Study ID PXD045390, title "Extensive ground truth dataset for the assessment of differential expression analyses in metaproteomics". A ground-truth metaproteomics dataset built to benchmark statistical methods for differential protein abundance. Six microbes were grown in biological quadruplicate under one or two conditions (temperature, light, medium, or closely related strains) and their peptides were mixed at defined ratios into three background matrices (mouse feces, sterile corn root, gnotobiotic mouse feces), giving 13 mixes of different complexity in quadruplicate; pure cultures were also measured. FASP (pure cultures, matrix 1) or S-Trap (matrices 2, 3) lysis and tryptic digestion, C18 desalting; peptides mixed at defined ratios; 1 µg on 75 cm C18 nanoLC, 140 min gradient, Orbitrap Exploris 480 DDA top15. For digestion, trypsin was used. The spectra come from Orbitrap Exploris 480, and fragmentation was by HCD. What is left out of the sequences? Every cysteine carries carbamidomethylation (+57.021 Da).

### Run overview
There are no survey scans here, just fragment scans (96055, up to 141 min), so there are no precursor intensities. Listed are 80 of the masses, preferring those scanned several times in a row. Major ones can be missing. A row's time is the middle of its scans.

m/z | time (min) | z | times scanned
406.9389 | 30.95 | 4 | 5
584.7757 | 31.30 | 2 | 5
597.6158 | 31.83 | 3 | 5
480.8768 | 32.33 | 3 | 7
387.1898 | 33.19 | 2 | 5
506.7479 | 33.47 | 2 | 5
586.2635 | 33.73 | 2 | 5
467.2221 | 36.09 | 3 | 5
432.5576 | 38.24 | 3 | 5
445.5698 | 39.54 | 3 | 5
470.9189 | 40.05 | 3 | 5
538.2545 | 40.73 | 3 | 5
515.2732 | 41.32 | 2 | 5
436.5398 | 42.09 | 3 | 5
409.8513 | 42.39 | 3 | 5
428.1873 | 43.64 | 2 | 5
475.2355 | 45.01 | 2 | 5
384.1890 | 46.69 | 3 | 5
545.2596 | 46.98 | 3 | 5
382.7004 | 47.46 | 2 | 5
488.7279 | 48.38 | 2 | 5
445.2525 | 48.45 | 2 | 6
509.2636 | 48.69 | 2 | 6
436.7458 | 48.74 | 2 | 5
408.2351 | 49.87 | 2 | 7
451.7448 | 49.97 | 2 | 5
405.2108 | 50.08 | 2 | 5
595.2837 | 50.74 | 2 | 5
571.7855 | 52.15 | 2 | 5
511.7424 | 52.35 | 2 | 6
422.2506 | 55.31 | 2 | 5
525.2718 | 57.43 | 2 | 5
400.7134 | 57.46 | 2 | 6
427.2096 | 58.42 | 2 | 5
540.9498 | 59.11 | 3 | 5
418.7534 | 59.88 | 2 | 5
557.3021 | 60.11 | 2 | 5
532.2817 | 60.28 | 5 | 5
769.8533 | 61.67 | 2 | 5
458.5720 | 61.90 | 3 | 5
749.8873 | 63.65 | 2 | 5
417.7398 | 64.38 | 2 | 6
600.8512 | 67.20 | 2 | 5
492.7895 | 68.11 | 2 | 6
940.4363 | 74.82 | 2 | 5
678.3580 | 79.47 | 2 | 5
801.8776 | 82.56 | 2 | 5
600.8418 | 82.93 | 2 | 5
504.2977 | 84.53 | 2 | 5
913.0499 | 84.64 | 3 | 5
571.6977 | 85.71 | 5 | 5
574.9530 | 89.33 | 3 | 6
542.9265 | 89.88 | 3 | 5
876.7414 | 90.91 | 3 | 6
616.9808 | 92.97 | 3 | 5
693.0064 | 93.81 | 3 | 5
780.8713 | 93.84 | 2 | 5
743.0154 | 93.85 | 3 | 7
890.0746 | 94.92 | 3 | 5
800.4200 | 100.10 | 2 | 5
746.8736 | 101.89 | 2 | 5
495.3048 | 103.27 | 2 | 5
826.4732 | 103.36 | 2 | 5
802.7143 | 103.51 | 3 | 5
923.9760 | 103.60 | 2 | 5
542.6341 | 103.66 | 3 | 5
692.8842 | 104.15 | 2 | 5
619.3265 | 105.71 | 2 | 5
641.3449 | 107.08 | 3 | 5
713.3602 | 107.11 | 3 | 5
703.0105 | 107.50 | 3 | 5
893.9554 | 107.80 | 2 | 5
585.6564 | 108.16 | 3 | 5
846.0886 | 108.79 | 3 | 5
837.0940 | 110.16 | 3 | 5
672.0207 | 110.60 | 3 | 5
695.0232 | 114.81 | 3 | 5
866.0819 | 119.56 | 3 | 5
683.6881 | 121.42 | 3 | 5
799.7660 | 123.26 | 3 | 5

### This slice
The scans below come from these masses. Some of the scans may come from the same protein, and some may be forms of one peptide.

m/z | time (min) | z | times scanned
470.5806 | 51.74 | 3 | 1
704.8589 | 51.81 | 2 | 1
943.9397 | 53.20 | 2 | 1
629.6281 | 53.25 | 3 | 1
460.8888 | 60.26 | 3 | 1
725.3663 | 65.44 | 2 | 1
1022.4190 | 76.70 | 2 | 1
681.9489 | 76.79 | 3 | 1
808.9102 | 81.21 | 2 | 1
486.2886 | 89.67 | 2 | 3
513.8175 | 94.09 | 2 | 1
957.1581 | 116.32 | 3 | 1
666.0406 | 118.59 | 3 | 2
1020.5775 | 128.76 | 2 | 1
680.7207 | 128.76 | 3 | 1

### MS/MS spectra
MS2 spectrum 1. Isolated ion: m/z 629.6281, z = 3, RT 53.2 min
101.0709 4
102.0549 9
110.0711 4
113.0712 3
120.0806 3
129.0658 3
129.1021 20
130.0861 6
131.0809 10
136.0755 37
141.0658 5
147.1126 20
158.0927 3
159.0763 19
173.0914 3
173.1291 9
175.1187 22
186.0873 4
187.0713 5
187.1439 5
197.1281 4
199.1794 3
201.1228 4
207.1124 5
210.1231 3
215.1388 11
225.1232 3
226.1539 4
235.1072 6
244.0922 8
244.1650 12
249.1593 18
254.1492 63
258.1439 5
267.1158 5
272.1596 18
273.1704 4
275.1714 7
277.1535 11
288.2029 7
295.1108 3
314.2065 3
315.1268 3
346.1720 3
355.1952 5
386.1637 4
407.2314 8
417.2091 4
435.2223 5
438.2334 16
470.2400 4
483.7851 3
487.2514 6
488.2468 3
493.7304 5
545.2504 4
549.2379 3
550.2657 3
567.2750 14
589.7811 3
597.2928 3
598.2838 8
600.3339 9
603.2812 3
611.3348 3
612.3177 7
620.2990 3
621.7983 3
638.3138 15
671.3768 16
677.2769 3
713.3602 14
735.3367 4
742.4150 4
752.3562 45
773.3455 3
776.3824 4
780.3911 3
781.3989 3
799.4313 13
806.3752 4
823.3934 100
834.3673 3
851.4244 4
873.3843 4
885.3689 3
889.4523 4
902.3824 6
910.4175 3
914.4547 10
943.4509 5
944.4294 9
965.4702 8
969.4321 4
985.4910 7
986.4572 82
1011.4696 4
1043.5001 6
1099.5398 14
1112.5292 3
Annotation:
147.1126 y1
244.1650 y2
487.2514 y4
600.3339 y5
671.3768 y6
742.4150 y7
799.4313 y8
914.4547 y9
985.4910 y10
545.2504 b5
773.3455 b8
902.3824 b9
129.1021 y1-18
130.0861 y1-17
226.1539 y2-18
355.1952 y3-18
225.1232 b2-17
885.3689 b9-17
101.0709 a1
102.0549 immonium E
Suggested sequence: QLSSENGGEADGAALNEPK [uncertain, 45%] or QLSSENGGEADGAAINEPK [uncertain, 45%]
Leucine and isoleucine cannot be told apart here.
Probable second peptide in the scan: ASLYANAEYQK [z=2] - b2 159.0763, b3 272.1596, y2 275.1714, b4 435.2223, y3 438.2334, y4 567.2750, b6 620.2990, y5 638.3138, y6 752.3562, y7 823.3934, y8 986.4572, y9 1099.5398

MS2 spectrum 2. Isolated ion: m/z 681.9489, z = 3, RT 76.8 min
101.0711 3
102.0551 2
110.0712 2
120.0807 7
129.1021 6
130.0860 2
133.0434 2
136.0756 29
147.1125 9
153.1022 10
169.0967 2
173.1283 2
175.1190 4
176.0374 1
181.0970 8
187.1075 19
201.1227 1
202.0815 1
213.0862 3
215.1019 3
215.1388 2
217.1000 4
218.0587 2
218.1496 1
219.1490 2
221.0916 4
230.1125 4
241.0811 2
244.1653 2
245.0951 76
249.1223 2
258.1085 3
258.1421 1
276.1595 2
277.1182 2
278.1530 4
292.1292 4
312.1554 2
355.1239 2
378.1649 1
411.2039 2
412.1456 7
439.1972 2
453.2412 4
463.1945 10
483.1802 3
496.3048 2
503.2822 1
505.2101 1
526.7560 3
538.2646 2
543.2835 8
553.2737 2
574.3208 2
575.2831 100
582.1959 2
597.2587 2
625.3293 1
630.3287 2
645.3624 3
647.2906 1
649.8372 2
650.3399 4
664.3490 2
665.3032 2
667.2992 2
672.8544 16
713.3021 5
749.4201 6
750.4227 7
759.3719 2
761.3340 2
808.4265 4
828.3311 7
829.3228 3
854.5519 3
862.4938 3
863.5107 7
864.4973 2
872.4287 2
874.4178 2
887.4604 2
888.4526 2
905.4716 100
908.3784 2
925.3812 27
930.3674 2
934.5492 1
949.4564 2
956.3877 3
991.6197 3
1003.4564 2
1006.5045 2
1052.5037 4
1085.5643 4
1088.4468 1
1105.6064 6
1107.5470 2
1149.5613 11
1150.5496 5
Annotation:
175.1190 y1
553.2737 y4
713.3021 y5
828.3311 y6
925.3812 y7
463.1945 y7^2
1088.4468 y8
221.0916 b2
292.1292 b3
439.1972 b4
538.2646 b5
956.3877 b9
411.2039 a4
120.0807 immonium F
133.0434 immonium C(cam)
136.0756 immonium Y
Suggested sequence: YGAFVGCSNYPDCNYTR [secure, 99%]
Probable second peptide in the scan: DVPM(ox)PYAANLEK [z=2] - y1 147.1125, b2 215.1019, b3 312.1554, y4 503.2822, y5 574.3208, y8 905.4716, y9 1052.5037, y10 1149.5613

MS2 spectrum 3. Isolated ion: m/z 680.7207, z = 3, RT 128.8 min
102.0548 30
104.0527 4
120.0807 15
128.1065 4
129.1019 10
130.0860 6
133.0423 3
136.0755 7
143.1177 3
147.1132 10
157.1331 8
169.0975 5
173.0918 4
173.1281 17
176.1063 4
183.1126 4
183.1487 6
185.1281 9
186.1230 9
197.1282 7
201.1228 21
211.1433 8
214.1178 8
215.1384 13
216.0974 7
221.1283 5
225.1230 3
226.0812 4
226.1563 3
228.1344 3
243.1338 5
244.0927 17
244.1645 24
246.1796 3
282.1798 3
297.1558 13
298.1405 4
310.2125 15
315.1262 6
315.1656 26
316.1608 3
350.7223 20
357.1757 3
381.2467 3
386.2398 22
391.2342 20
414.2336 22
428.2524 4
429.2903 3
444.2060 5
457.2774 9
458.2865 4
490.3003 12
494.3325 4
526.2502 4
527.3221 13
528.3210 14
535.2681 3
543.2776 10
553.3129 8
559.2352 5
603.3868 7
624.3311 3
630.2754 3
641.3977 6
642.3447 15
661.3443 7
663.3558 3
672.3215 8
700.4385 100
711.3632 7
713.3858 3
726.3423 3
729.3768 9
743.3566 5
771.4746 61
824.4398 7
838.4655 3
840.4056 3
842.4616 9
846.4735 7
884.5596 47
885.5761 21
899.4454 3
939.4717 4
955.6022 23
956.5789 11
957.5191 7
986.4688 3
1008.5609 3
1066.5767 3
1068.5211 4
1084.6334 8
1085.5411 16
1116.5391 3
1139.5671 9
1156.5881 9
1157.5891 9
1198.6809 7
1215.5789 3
Annotation:
147.1132 y1
244.1645 y2
391.2342 y3
490.3003 y4
603.3868 y5
700.4385 y6
350.7223 y6^2
771.4746 y7
386.2398 y7^2
884.5596 y8
955.6022 y9
1084.6334 y10
1198.6809 y11
201.1228 b2
315.1656 b3
414.2336 b4
527.3221 b5
642.3447 b6
729.3768 b7
842.4616 b8
1085.5411 b10
1156.5881 b11
129.1019 y1-18
130.0860 y1-17
226.1563 y2-18
183.1126 b2-18
297.1558 b3-18
298.1405 b3-17
624.3311 b6-18
711.3632 b7-18
824.4398 b8-18
939.4717 b9-17
1068.5211 b10-17
1139.5671 b11-17
173.1281 a2
157.1331 internal AL-28
169.0975 internal AP
183.1487 internal PL-28
185.1281 internal AL
186.1230 internal NV-28
211.1433 internal PL
214.1178 internal NV
216.0974 internal TN
226.0812 internal NE-18
228.1344 internal LN
244.0927 internal NE
282.1798 internal LAP
310.2125 internal PLV
357.1757 internal LNE
381.2467 internal APLV
428.2524 internal TNVL
444.2060 internal SLNE
457.2774 internal PLVF
102.0548 immonium E
120.0807 immonium F
1157.5891 b11 iso1
Suggested sequence: VTNVLDSLNEALAPLVFPK [secure, 99%]

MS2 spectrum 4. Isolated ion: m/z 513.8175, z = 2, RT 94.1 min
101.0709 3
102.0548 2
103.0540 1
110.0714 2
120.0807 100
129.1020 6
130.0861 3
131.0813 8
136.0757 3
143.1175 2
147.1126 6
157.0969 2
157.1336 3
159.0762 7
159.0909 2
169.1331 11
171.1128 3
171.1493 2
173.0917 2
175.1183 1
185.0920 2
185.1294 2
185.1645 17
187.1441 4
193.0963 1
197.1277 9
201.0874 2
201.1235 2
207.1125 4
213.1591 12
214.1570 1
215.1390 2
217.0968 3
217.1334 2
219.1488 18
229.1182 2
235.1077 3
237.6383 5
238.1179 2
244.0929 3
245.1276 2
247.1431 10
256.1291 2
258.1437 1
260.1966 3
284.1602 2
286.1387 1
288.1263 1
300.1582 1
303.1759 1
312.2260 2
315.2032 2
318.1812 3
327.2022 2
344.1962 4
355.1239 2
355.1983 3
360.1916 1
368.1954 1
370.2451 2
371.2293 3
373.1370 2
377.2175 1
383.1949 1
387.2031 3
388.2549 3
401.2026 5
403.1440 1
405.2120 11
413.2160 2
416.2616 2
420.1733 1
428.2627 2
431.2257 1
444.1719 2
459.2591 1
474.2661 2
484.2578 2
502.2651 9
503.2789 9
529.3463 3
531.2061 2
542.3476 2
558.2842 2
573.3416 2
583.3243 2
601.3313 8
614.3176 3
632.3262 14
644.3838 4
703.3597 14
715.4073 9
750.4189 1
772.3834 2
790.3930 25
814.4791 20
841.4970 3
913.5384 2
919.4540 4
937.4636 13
Annotation:
175.1183 y1
303.1759 y3
416.2616 y4
529.3463 y5
644.3838 y6
715.4073 y7
814.4791 y8
913.5384 y9
213.1591 b2
312.2260 b3
185.1645 a2
Suggested sequence: IVVADLIAGR [probable, 90%]
Probable second peptide in the scan: FVASPVFSAEDQLK [z=3] - y1 147.1126, b2 247.1431, y2 260.1966, b3 318.1812, y3 388.2549, b4 405.2120, b5 502.2651, y4 503.2789, b6 601.3313, y5 632.3262, y6 703.3597, y7 790.3930, y8 937.4636

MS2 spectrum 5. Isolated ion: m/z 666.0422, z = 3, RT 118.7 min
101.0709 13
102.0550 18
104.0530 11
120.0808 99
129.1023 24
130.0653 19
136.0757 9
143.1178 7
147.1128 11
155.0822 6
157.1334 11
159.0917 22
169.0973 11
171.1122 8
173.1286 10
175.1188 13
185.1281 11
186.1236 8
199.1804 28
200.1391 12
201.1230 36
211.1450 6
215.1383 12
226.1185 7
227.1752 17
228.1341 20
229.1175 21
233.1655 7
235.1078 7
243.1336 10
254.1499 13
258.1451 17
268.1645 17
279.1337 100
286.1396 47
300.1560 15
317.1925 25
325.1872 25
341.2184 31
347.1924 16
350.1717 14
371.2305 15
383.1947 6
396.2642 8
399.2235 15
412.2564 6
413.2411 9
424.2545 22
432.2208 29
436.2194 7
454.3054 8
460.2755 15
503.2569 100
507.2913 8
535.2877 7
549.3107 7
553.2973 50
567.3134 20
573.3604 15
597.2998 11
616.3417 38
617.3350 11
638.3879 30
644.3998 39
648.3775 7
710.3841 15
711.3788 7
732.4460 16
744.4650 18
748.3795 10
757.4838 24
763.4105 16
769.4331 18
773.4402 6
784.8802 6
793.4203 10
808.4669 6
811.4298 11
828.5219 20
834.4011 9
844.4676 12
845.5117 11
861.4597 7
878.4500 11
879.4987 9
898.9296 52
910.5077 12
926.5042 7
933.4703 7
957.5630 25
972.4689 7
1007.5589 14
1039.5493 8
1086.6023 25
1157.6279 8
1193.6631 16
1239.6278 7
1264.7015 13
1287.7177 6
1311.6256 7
Annotation:
147.1128 y1
347.1924 y3
460.2755 y4
573.3604 y5
644.3998 y6
757.4838 y7
828.5219 y8
957.5630 y9
1086.6023 y10
186.1236 b2
597.2998 b6
710.3841 b7
811.4298 b8
910.5077 b9
1039.5493 b10
1239.6278 b12
129.1023 y1-18
258.1451 y2-18
535.2877 y10-17^2
169.0973 b2-17
793.4203 b8-18
101.0709 immonium Q
102.0550 immonium E
Suggested sequence: GKDPQAITVEEALALIAEK [probable, 90%]

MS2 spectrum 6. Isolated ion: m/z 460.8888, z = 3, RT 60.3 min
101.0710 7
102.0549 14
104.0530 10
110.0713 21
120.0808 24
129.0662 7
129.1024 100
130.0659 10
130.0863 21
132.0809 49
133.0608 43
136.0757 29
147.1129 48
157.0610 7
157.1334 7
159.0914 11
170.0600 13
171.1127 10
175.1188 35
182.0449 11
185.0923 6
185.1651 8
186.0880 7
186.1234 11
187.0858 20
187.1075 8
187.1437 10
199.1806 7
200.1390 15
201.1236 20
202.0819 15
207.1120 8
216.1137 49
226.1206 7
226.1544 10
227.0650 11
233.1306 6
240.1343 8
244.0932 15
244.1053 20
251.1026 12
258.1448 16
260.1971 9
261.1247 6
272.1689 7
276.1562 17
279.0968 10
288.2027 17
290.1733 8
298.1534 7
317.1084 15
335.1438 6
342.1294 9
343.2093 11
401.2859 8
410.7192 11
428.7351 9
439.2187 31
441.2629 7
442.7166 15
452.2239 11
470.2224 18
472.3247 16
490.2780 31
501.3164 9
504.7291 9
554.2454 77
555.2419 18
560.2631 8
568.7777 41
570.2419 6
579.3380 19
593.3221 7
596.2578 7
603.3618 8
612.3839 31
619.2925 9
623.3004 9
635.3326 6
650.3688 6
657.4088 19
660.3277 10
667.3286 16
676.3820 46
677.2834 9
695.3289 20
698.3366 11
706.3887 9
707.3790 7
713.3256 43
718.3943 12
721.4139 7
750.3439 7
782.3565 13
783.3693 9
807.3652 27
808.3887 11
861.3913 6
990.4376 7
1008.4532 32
Annotation:
147.1129 y1
276.1562 y2
439.2187 y3
554.2454 y4
667.3286 y5
782.3565 y6
1008.4532 y8
504.7291 y8^2
568.7777 y9^2
244.1053 b2
713.3256 b6
129.1024 y1-18
130.0863 y1-17
258.1448 y2-18
130.0659 y2-17^2
990.4376 y8-18
560.2631 y9-17^2
216.1137 a2
342.1294 internal PED
470.2224 internal KPED
570.2419 internal PEDID
102.0549 immonium E
136.0757 immonium Y
159.0914 immonium W
Suggested sequence: GWKPEDIDYEK with an M+1 precursor [secure, 99%]

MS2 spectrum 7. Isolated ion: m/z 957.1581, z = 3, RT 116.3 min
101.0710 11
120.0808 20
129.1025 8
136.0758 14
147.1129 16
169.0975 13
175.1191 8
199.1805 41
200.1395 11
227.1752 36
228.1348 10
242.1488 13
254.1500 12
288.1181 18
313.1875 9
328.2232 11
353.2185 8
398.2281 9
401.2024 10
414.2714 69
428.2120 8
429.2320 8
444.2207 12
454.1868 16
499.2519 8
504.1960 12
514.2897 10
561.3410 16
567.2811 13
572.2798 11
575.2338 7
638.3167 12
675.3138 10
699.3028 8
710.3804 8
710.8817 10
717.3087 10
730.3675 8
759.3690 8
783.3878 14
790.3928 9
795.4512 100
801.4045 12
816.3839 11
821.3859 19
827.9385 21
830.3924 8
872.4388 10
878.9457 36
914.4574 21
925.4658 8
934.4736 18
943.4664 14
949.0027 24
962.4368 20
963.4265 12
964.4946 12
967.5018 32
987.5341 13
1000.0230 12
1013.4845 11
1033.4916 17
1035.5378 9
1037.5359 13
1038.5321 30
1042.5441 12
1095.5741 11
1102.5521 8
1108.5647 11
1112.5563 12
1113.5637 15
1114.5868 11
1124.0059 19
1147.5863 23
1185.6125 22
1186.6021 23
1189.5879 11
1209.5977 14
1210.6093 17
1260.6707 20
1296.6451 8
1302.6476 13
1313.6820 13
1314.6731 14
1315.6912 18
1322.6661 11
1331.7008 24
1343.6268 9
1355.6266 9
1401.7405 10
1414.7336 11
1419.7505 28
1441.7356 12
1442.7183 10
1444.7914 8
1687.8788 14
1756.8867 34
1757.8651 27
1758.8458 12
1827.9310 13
Annotation:
147.1129 y1
414.2714 y4
561.3410 y5
795.4512 y7
398.2281 y7^2
967.5018 y9
1038.5321 y10
1185.6125 y11
1313.6820 y12
1441.7356 y13
1756.8867 y16
878.9457 y16^2
1827.9310 y17
914.4574 y17^2
227.1752 b2
328.2232 b3
514.2897 b5
730.3675 b7
801.4045 b8
872.4388 b9
943.4664 b10
1042.5441 b11
1113.5637 b12
1210.6093 b13
129.1025 y1-18
1296.6451 y12-17
783.3878 b8-18
925.4658 b10-18
1095.5741 b12-18
199.1805 a2
169.0975 internal AP
242.1488 internal AAV
288.1181 internal TGE
313.1875 internal AAAV
401.2024 internal LTGE
572.2798 internal PAFQQ
101.0710 immonium Q
120.0808 immonium F
Suggested sequence: LLTGETDAAAVAPAFQQFAGDPHFPAVK [secure, 99%]
Probable second peptide in the scan: QVGADLALNVLSEDTIEK [z=2] - b2 228.1348, y7 821.3859, y8 934.4736, y10 1147.5863, y11 1260.6707, y12 1331.7008, y13 1444.7914, y16 1687.8788

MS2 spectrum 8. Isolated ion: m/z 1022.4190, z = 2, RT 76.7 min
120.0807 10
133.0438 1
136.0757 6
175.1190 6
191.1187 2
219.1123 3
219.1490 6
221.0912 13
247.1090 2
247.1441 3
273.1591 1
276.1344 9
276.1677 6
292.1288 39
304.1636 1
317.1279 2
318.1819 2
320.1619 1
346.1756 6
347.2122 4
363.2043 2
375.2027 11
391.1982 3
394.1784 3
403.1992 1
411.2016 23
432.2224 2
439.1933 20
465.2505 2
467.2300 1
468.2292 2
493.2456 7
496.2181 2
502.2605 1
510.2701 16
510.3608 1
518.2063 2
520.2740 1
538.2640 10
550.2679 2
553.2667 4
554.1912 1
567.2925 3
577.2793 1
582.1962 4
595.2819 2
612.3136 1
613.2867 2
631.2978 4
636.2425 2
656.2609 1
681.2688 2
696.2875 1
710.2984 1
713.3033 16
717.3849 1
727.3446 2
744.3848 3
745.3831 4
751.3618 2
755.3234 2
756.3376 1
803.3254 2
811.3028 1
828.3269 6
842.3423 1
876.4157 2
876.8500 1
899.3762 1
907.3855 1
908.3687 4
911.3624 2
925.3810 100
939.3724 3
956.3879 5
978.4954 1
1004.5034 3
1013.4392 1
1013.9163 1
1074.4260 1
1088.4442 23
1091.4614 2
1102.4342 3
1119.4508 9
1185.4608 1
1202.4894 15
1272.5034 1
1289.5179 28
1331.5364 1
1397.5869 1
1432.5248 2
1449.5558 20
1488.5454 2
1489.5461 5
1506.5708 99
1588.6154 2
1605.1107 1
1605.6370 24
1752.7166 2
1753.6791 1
The same neutral mass as scan 2, at another charge and at about the same time. Recurring here: that scan's b5, b9, y1, y4, y5, y6, y7 and y8.
Annotation:
175.1190 y1
276.1677 y2
553.2667 y4
713.3033 y5
828.3269 y6
925.3810 y7
1088.4442 y8
1202.4894 y9
1289.5179 y10
1449.5558 y11
1506.5708 y12
803.3254 y13^2
1752.7166 y14
876.8500 y14^2
221.0912 b2
292.1288 b3
439.1933 b4
538.2640 b5
595.2819 b6
755.3234 b7
842.3423 b8
956.3879 b9
1119.4508 b10
1331.5364 b12
696.2875 y5-17
811.3028 y6-17
907.3855 y7-18
908.3687 y7-17
1185.4608 y9-17
1272.5034 y10-17
1432.5248 y11-17
1488.5454 y12-18
1489.5461 y12-17
1588.6154 y13-17
577.2793 b6-18
939.3724 b9-17
1102.4342 b10-17
411.2016 a4
510.2701 a5
567.2925 a6
1091.4614 a10
1013.9163 prec-17^2
191.1187 internal AF-28
219.1123 internal AF
219.1490 internal FV-28
247.1441 internal FV
276.1344 internal GAF
304.1636 internal FVG
317.1279 internal VGC
318.1819 internal AFV
375.2027 internal GAFV
120.0807 immonium F
133.0438 immonium C(cam)
136.0757 immonium Y
Suggested sequence: YGAFVGCSNYPDCNYTR [secure, 99%]

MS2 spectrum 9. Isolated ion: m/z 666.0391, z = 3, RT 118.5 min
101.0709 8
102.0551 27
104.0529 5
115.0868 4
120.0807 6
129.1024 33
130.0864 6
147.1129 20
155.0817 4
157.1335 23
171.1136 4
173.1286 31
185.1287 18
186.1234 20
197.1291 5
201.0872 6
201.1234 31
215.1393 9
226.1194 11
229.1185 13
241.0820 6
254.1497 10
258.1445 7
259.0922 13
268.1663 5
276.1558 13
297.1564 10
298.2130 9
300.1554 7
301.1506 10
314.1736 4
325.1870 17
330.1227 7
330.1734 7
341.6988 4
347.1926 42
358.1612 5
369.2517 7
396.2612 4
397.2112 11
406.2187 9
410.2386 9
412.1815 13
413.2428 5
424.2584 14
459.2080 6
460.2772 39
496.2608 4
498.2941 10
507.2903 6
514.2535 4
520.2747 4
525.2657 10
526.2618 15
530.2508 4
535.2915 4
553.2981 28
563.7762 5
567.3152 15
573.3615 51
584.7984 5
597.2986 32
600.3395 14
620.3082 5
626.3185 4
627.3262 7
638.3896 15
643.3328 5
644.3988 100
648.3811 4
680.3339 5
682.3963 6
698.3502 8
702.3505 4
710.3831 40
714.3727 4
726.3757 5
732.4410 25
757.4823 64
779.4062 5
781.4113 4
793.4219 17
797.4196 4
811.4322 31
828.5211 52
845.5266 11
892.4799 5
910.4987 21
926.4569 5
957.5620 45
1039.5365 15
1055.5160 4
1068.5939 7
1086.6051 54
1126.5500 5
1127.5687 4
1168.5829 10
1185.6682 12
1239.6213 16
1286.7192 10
The same precursor as scan 5 and at about the same time. The peaks in common include scan 5's y3, y4, y5, y6, y7, y8, y9 and y10.
Annotation:
147.1129 y1
276.1558 y2
347.1926 y3
460.2772 y4
573.3615 y5
644.3988 y6
757.4823 y7
828.5211 y8
957.5620 y9
1086.6051 y10
1185.6682 y11
1286.7192 y12
186.1234 b2
301.1506 b3
526.2618 b5
597.2986 b6
710.3831 b7
811.4322 b8
406.2187 b8^2
910.4987 b9
1039.5365 b10
520.2747 b10^2
1168.5829 b11
584.7984 b11^2
1239.6213 b12
620.3082 b12^2
129.1024 y1-18
130.0864 y1-17
258.1445 y2-18
1068.5939 y10-18
535.2915 y10-17^2
793.4219 b8-18
397.2112 b8-18^2
157.1335 internal AI-28
173.1286 internal TV-28
185.1287 internal AI
197.1291 internal IT-18
201.0872 internal EA
201.1234 internal TV
215.1393 internal IT
226.1194 internal PQ
229.1185 internal VE
241.0820 internal EE-18
259.0922 internal EE
297.1564 internal PQA
298.2130 internal LAL
314.1736 internal EAL
358.1612 internal VEE
369.2517 internal ALAL
410.2386 internal PQAI
412.1815 internal DPQA
459.2080 internal TVEE
101.0709 immonium Q
102.0551 immonium E
Suggested sequence: GKDPQAITVEEALALIAEK [secure, 99%]

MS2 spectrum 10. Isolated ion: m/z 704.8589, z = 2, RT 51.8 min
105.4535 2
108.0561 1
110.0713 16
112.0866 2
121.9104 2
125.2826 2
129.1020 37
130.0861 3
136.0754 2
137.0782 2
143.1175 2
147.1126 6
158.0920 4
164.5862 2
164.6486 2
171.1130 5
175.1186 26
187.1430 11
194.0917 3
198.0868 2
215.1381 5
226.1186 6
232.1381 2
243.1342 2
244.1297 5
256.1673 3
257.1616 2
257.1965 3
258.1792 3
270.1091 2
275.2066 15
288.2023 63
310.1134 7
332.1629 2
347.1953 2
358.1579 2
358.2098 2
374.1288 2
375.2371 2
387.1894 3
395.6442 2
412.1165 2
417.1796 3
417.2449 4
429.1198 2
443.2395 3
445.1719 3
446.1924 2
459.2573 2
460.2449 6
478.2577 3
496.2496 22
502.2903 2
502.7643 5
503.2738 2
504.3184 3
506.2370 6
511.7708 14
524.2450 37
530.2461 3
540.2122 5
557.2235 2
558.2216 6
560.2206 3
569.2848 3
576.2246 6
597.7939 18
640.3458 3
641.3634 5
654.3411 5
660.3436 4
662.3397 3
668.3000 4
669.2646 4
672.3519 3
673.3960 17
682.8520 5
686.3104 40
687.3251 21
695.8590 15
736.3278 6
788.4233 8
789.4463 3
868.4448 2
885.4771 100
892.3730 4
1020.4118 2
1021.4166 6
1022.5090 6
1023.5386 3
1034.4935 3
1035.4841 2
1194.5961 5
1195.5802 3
Annotation:
175.1186 y1
375.2371 y3
673.3960 y7
788.4233 y8
885.4771 y9
443.2395 y9^2
511.7708 y10^2
569.2848 y11^2
1194.5961 y12
597.7939 y12^2
654.3411 y13^2
215.1381 b2
387.1894 b4
524.2450 b5
736.3278 b7
1034.4935 b11
158.0920 y1-17
257.1616 y2-17
358.2098 y3-17
868.4448 y9-17
502.7643 y10-18^2
506.2370 b5-18
187.1430 a2
496.2496 a5
695.8590 prec-18^2
143.1175 internal LG-28
171.1130 internal LG
270.1091 internal PDG
310.1134 internal GDH
110.0713 immonium H
112.0866 immonium R-17
Suggested sequence: TLGDHPDGGAITVR [secure, 99%]

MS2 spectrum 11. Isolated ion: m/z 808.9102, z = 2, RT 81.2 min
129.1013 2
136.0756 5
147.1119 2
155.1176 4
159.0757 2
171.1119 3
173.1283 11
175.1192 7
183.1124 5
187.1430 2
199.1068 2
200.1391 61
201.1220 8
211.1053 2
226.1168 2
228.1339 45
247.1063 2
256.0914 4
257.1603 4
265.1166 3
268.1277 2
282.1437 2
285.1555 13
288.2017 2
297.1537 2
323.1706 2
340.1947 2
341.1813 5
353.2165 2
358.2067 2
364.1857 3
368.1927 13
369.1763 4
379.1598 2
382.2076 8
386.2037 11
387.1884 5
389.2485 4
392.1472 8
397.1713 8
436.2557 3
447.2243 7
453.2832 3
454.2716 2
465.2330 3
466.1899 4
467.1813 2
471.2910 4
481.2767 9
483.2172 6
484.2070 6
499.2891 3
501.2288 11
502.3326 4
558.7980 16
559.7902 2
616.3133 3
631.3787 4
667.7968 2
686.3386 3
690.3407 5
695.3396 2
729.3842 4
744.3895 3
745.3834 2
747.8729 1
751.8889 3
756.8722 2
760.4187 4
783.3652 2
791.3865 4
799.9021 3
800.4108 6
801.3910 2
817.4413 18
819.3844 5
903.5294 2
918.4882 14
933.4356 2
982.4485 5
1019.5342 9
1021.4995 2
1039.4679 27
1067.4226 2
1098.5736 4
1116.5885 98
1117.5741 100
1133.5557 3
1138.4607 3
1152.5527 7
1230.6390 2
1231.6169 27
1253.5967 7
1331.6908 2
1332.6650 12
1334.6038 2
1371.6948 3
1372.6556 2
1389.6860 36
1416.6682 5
Annotation:
175.1192 y1
288.2017 y2
389.2485 y3
502.3326 y4
631.3787 y5
760.4187 y6
817.4413 y7
918.4882 y8
1019.5342 y9
1116.5885 y10
558.7980 y10^2
1231.6169 y11
616.3133 y11^2
1332.6650 y12
1389.6860 y13
695.3396 y13^2
751.8889 y14^2
228.1339 b2
285.1555 b3
386.2037 b4
501.2288 b5
1098.5736 y10-18
1372.6556 y13-17
686.3386 y13-18^2
211.1053 b2-17
268.1277 b3-17
368.1927 b4-18
369.1763 b4-17
483.2172 b5-18
484.2070 b5-17
200.1391 a2
257.1603 a3
358.2067 a4
799.9021 prec-18^2
159.0757 internal GT
171.1119 internal LG
199.1068 internal PT
387.1884 internal LGTD
800.4108 prec-18^2 iso1
Suggested sequence: NLGTDPTTGEELTLR [secure, 99%]

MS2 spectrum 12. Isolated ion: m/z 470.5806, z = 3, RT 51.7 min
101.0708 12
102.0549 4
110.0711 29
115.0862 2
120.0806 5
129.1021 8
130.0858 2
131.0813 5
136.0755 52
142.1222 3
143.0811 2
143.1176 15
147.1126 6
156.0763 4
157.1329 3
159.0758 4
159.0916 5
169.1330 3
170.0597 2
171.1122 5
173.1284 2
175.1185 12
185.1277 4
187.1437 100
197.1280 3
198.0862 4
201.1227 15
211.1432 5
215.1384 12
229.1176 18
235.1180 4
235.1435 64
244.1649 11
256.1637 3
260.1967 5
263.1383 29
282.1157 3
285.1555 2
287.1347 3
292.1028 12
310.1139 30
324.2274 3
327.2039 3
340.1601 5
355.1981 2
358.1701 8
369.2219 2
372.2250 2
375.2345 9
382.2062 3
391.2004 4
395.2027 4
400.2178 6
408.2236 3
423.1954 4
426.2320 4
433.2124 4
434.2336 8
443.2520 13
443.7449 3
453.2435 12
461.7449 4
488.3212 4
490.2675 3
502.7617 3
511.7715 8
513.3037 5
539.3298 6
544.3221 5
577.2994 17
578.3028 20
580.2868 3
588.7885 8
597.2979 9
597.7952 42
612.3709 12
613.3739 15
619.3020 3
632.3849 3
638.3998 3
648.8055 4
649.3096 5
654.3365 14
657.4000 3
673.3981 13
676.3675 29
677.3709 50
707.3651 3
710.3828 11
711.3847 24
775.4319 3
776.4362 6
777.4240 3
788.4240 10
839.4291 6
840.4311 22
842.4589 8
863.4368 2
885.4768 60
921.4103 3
Annotation:
175.1185 y1
375.2345 y3
488.3212 y4
673.3981 y7
788.4240 y8
885.4768 y9
511.7715 y10^2
597.7952 y12^2
654.3365 y13^2
215.1384 b2
921.4103 b10
434.2336 y9-18^2
502.7617 y10-18^2
588.7885 y12-18^2
197.1280 b2-18
187.1437 a2
244.1649 a3
310.1139 internal GDH
423.1954 internal LGDH
110.0711 immonium H
Suggested sequence: TLGDHPDGGAITVR with an M+1 precursor [secure, 99%]

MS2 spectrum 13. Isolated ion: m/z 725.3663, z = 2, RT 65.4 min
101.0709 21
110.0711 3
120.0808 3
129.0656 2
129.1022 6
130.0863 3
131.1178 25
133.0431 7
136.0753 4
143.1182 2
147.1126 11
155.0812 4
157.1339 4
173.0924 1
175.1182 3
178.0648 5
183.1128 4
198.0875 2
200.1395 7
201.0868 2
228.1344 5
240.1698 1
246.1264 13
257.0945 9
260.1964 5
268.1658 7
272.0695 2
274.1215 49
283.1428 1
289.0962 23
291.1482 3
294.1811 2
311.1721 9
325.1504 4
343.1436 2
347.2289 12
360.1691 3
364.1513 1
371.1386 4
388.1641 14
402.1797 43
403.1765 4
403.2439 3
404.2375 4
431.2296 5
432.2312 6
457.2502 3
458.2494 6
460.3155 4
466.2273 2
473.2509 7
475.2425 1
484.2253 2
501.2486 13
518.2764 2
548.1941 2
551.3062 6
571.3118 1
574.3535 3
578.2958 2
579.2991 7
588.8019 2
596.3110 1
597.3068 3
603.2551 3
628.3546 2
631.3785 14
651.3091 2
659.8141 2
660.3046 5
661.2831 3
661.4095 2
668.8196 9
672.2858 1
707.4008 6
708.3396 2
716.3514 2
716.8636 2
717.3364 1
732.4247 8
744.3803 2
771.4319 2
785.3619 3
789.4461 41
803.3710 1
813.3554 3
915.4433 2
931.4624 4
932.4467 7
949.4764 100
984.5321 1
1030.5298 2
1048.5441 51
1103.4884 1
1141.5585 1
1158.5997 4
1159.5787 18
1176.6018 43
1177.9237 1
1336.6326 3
Annotation:
147.1126 y1
260.1964 y2
347.2289 y3
460.3155 y4
574.3535 y5
631.3785 y6
732.4247 y7
789.4461 y8
949.4764 y9
475.2425 y9^2
1048.5441 y10
1176.6018 y11
588.8019 y11^2
1336.6326 y12
668.8196 y12^2
274.1215 b2
402.1797 b3
501.2486 b4
661.2831 b5
1103.4884 b10
129.1022 y1-18
130.0863 y1-17
771.4319 y8-18
931.4624 y9-18
932.4467 y9-17
1030.5298 y10-18
1158.5997 y11-18
1159.5787 y11-17
659.8141 y12-18^2
660.3046 y12-17^2
484.2253 b4-17
246.1264 a2
473.2509 a4
716.3514 prec-18^2
200.1395 internal QV-28
228.1344 internal QV
289.0962 internal CQ
388.1641 internal CQV
548.1941 internal CQVC
101.0709 immonium Q
133.0431 immonium C(cam)
Suggested sequence: ICQVCGTGNLSLK [secure, 99%]

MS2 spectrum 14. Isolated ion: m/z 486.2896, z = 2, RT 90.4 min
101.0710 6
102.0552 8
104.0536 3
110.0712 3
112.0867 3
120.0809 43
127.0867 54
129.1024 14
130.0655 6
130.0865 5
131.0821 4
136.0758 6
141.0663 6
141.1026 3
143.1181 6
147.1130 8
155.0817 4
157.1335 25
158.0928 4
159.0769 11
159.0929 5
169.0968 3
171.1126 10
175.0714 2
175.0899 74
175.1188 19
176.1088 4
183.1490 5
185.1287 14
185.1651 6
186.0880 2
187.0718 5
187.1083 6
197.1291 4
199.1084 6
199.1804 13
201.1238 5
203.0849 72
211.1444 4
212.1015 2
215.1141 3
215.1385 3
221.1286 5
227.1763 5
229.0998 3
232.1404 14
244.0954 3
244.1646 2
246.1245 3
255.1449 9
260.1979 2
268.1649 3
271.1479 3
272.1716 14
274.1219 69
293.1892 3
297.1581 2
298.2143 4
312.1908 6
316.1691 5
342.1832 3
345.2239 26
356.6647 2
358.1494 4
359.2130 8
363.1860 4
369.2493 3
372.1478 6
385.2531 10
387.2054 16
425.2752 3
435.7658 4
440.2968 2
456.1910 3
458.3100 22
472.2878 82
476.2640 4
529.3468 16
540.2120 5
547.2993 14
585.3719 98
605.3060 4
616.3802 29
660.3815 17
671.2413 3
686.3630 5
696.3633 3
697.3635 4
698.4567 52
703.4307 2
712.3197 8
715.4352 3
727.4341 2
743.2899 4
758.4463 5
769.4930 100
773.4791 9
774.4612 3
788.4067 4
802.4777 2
Annotation:
175.1188 y1
272.1716 y2
385.2531 y3
472.2878 y4
585.3719 y5
293.1892 y5^2
698.4567 y6
769.4930 y7
203.0849 b2
274.1219 b3
387.2054 b4
158.0928 y1-17
255.1449 y2-17
175.0899 a2
246.1245 a3
359.2130 a4
157.1335 internal AL-28
183.1490 internal LP-28
185.1287 internal AL
199.1804 internal LI-28
201.1238 internal IS
211.1444 internal LP
227.1763 internal LI
298.2143 internal ALI
316.1691 internal MAL
104.0536 immonium M
112.0867 immonium R-17
Suggested sequence: AMALISLPR [secure, 99%]

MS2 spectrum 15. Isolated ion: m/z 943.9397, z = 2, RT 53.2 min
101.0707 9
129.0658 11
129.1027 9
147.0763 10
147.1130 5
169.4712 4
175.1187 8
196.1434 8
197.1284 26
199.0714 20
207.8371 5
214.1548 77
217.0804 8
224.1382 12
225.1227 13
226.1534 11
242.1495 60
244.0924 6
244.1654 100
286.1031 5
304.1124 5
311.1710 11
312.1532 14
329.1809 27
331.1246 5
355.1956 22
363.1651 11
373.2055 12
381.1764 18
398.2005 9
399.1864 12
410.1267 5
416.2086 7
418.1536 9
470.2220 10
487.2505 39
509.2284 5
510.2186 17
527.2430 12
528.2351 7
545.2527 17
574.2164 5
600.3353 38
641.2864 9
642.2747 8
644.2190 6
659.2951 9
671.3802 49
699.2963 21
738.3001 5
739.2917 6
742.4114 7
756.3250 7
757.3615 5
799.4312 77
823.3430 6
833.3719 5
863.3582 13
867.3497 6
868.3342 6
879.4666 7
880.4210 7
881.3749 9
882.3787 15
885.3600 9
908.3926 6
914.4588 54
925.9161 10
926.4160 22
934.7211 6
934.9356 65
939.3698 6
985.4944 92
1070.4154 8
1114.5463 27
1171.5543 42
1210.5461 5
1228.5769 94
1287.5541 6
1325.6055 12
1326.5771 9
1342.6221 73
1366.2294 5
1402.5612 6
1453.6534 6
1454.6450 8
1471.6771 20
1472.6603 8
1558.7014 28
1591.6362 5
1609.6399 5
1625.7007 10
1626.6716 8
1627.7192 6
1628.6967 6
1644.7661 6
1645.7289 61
Annotation:
147.1130 y1
244.1654 y2
373.2055 y3
487.2505 y4
600.3353 y5
671.3802 y6
742.4114 y7
799.4312 y8
914.4588 y9
985.4944 y10
1114.5463 y11
1171.5543 y12
1228.5769 y13
1342.6221 y14
1471.6771 y15
1558.7014 y16
1645.7289 y17
242.1495 b2
329.1809 b3
416.2086 b4
545.2527 b5
659.2951 b6
1287.5541 b14
129.1027 y1-18
226.1534 y2-18
355.1956 y3-18
470.2220 y4-17
1325.6055 y14-17
1453.6534 y15-18
1454.6450 y15-17
1627.7192 y17-18
1628.6967 y17-17
224.1382 b2-18
225.1227 b2-17
311.1710 b3-18
312.1532 b3-17
398.2005 b4-18
399.1864 b4-17
527.2430 b5-18
528.2351 b5-17
641.2864 b6-18
642.2747 b6-17
699.2963 b7-17
756.3250 b8-17
885.3600 b9-17
1625.7007 b17-18
1626.6716 b17-17
101.0707 a1
214.1548 a2
934.9356 prec-18^2
129.0658 internal GA
199.0714 internal SE-18
217.0804 internal SE
244.0924 internal EN
286.1031 internal SSE-18
304.1124 internal SSE
331.1246 internal SEN
418.1536 internal SSEN
Suggested sequence: QLSSENGGEADGAALNEPK [uncertain, 50%] or QLSSENGGEADGAAINEPK [uncertain, 50%]
Leucine and isoleucine cannot be told apart here.

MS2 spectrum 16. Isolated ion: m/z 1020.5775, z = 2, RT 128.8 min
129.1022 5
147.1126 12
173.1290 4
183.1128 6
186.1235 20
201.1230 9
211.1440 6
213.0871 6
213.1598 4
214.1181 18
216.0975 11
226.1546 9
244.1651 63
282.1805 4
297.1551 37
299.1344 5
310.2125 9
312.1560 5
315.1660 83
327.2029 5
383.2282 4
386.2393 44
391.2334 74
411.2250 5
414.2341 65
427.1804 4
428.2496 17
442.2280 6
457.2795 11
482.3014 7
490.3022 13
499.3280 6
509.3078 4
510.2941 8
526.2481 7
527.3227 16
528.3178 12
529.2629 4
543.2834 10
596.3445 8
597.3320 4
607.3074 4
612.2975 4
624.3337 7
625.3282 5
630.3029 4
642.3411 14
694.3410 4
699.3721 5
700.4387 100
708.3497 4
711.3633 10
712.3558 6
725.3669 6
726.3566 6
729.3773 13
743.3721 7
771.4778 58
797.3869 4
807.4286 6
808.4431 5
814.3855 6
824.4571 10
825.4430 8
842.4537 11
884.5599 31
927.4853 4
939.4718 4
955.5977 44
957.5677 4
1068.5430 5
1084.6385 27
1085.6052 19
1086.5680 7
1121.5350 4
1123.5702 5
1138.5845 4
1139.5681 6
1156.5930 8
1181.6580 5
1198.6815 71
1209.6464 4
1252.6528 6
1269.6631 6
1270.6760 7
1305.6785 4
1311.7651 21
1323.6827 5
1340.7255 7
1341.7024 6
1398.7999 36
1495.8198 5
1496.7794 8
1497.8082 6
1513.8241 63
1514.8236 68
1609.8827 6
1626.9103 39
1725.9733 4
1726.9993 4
The same neutral mass as scan 3, at another charge and at about the same time. Recurring here: that scan's y3, y4, y6, y7, y8, y9, y10 and y11.
Annotation:
147.1126 y1
244.1651 y2
391.2334 y3
490.3022 y4
700.4387 y6
771.4778 y7
884.5599 y8
955.5977 y9
1084.6385 y10
1198.6815 y11
1311.7651 y12
1398.7999 y13
1513.8241 y14
1626.9103 y15
1725.9733 y16
201.1230 b2
315.1660 b3
414.2341 b4
527.3227 b5
642.3411 b6
729.3773 b7
842.4537 b8
1156.5930 b11
1269.6631 b12
129.1022 y1-18
226.1546 y2-18
1181.6580 y11-17
1495.8198 y14-18
1609.8827 y15-17
183.1128 b2-18
297.1551 b3-18
509.3078 b5-18
510.2941 b5-17
624.3337 b6-18
711.3633 b7-18
712.3558 b7-17
824.4571 b8-18
939.4718 b9-17
1323.6827 b13-17
173.1290 a2
386.2393 a4
186.1235 internal NV-28
211.1440 internal PL
213.1598 internal VL
214.1181 internal NV
216.0975 internal TN
282.1805 internal LAP
310.2125 internal PLV
327.2029 internal NVL
428.2496 internal TNVL
442.2280 internal NVLD
457.2795 internal PLVF
1270.6760 b12 iso1
1514.8236 y14 iso1
Suggested sequence: VTNVLDSLNEALAPLVFPK [secure, 99%]

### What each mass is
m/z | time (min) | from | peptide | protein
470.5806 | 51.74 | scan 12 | TLGDHPDGGAITVR with an M+1 precursor | topA
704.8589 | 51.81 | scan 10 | TLGDHPDGGAITVR | topA
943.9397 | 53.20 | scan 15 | QLSSENGGEADGAALNEPK (I or L uncertain) | topA
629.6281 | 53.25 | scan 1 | QLSSENGGEADGAALNEPK (I or L uncertain) | topA
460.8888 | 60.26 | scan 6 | GWKPEDIDYEK with an M+1 precursor | topA
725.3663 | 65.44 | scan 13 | ICQVCGTGNLSLK | topA
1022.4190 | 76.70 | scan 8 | YGAFVGCSNYPDCNYTR | topA
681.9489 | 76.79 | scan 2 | YGAFVGCSNYPDCNYTR | topA
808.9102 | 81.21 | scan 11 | NLGTDPTTGEELTLR | topA
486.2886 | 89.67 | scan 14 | AMALISLPR | topA
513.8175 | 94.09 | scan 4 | IVVADLIAGR | Transmembrane protein (Q1MDB2)
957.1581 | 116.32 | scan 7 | LLTGETDAAAVAPAFQQFAGDPHFPAVK | Transmembrane protein (Q1MDB2)
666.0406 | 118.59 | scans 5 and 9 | GKDPQAITVEEALALIAEK | topA
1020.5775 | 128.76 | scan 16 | VTNVLDSLNEALAPLVFPK | topA
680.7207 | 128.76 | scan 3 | VTNVLDSLNEALAPLVFPK | topA

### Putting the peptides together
- Scans 1, 2, 3, 5, 6, 8, 9, 10, 11, 12, 13, 14, 15 and 16: 9 peptides of DNA topoisomerase 1 (topA, Q1MII0, Rhizobium johnstonii). These scans cover residues 580-598, 607-619, 623-673, 697-716, 787-800 and 820-838 of its 884 residues.
- Scans 4 and 7: 2 peptides of Transmembrane protein (RL3576, Q1MDB2, Rhizobium johnstonii). These scans cover residues 202-211 and 304-331 of its 412 residues.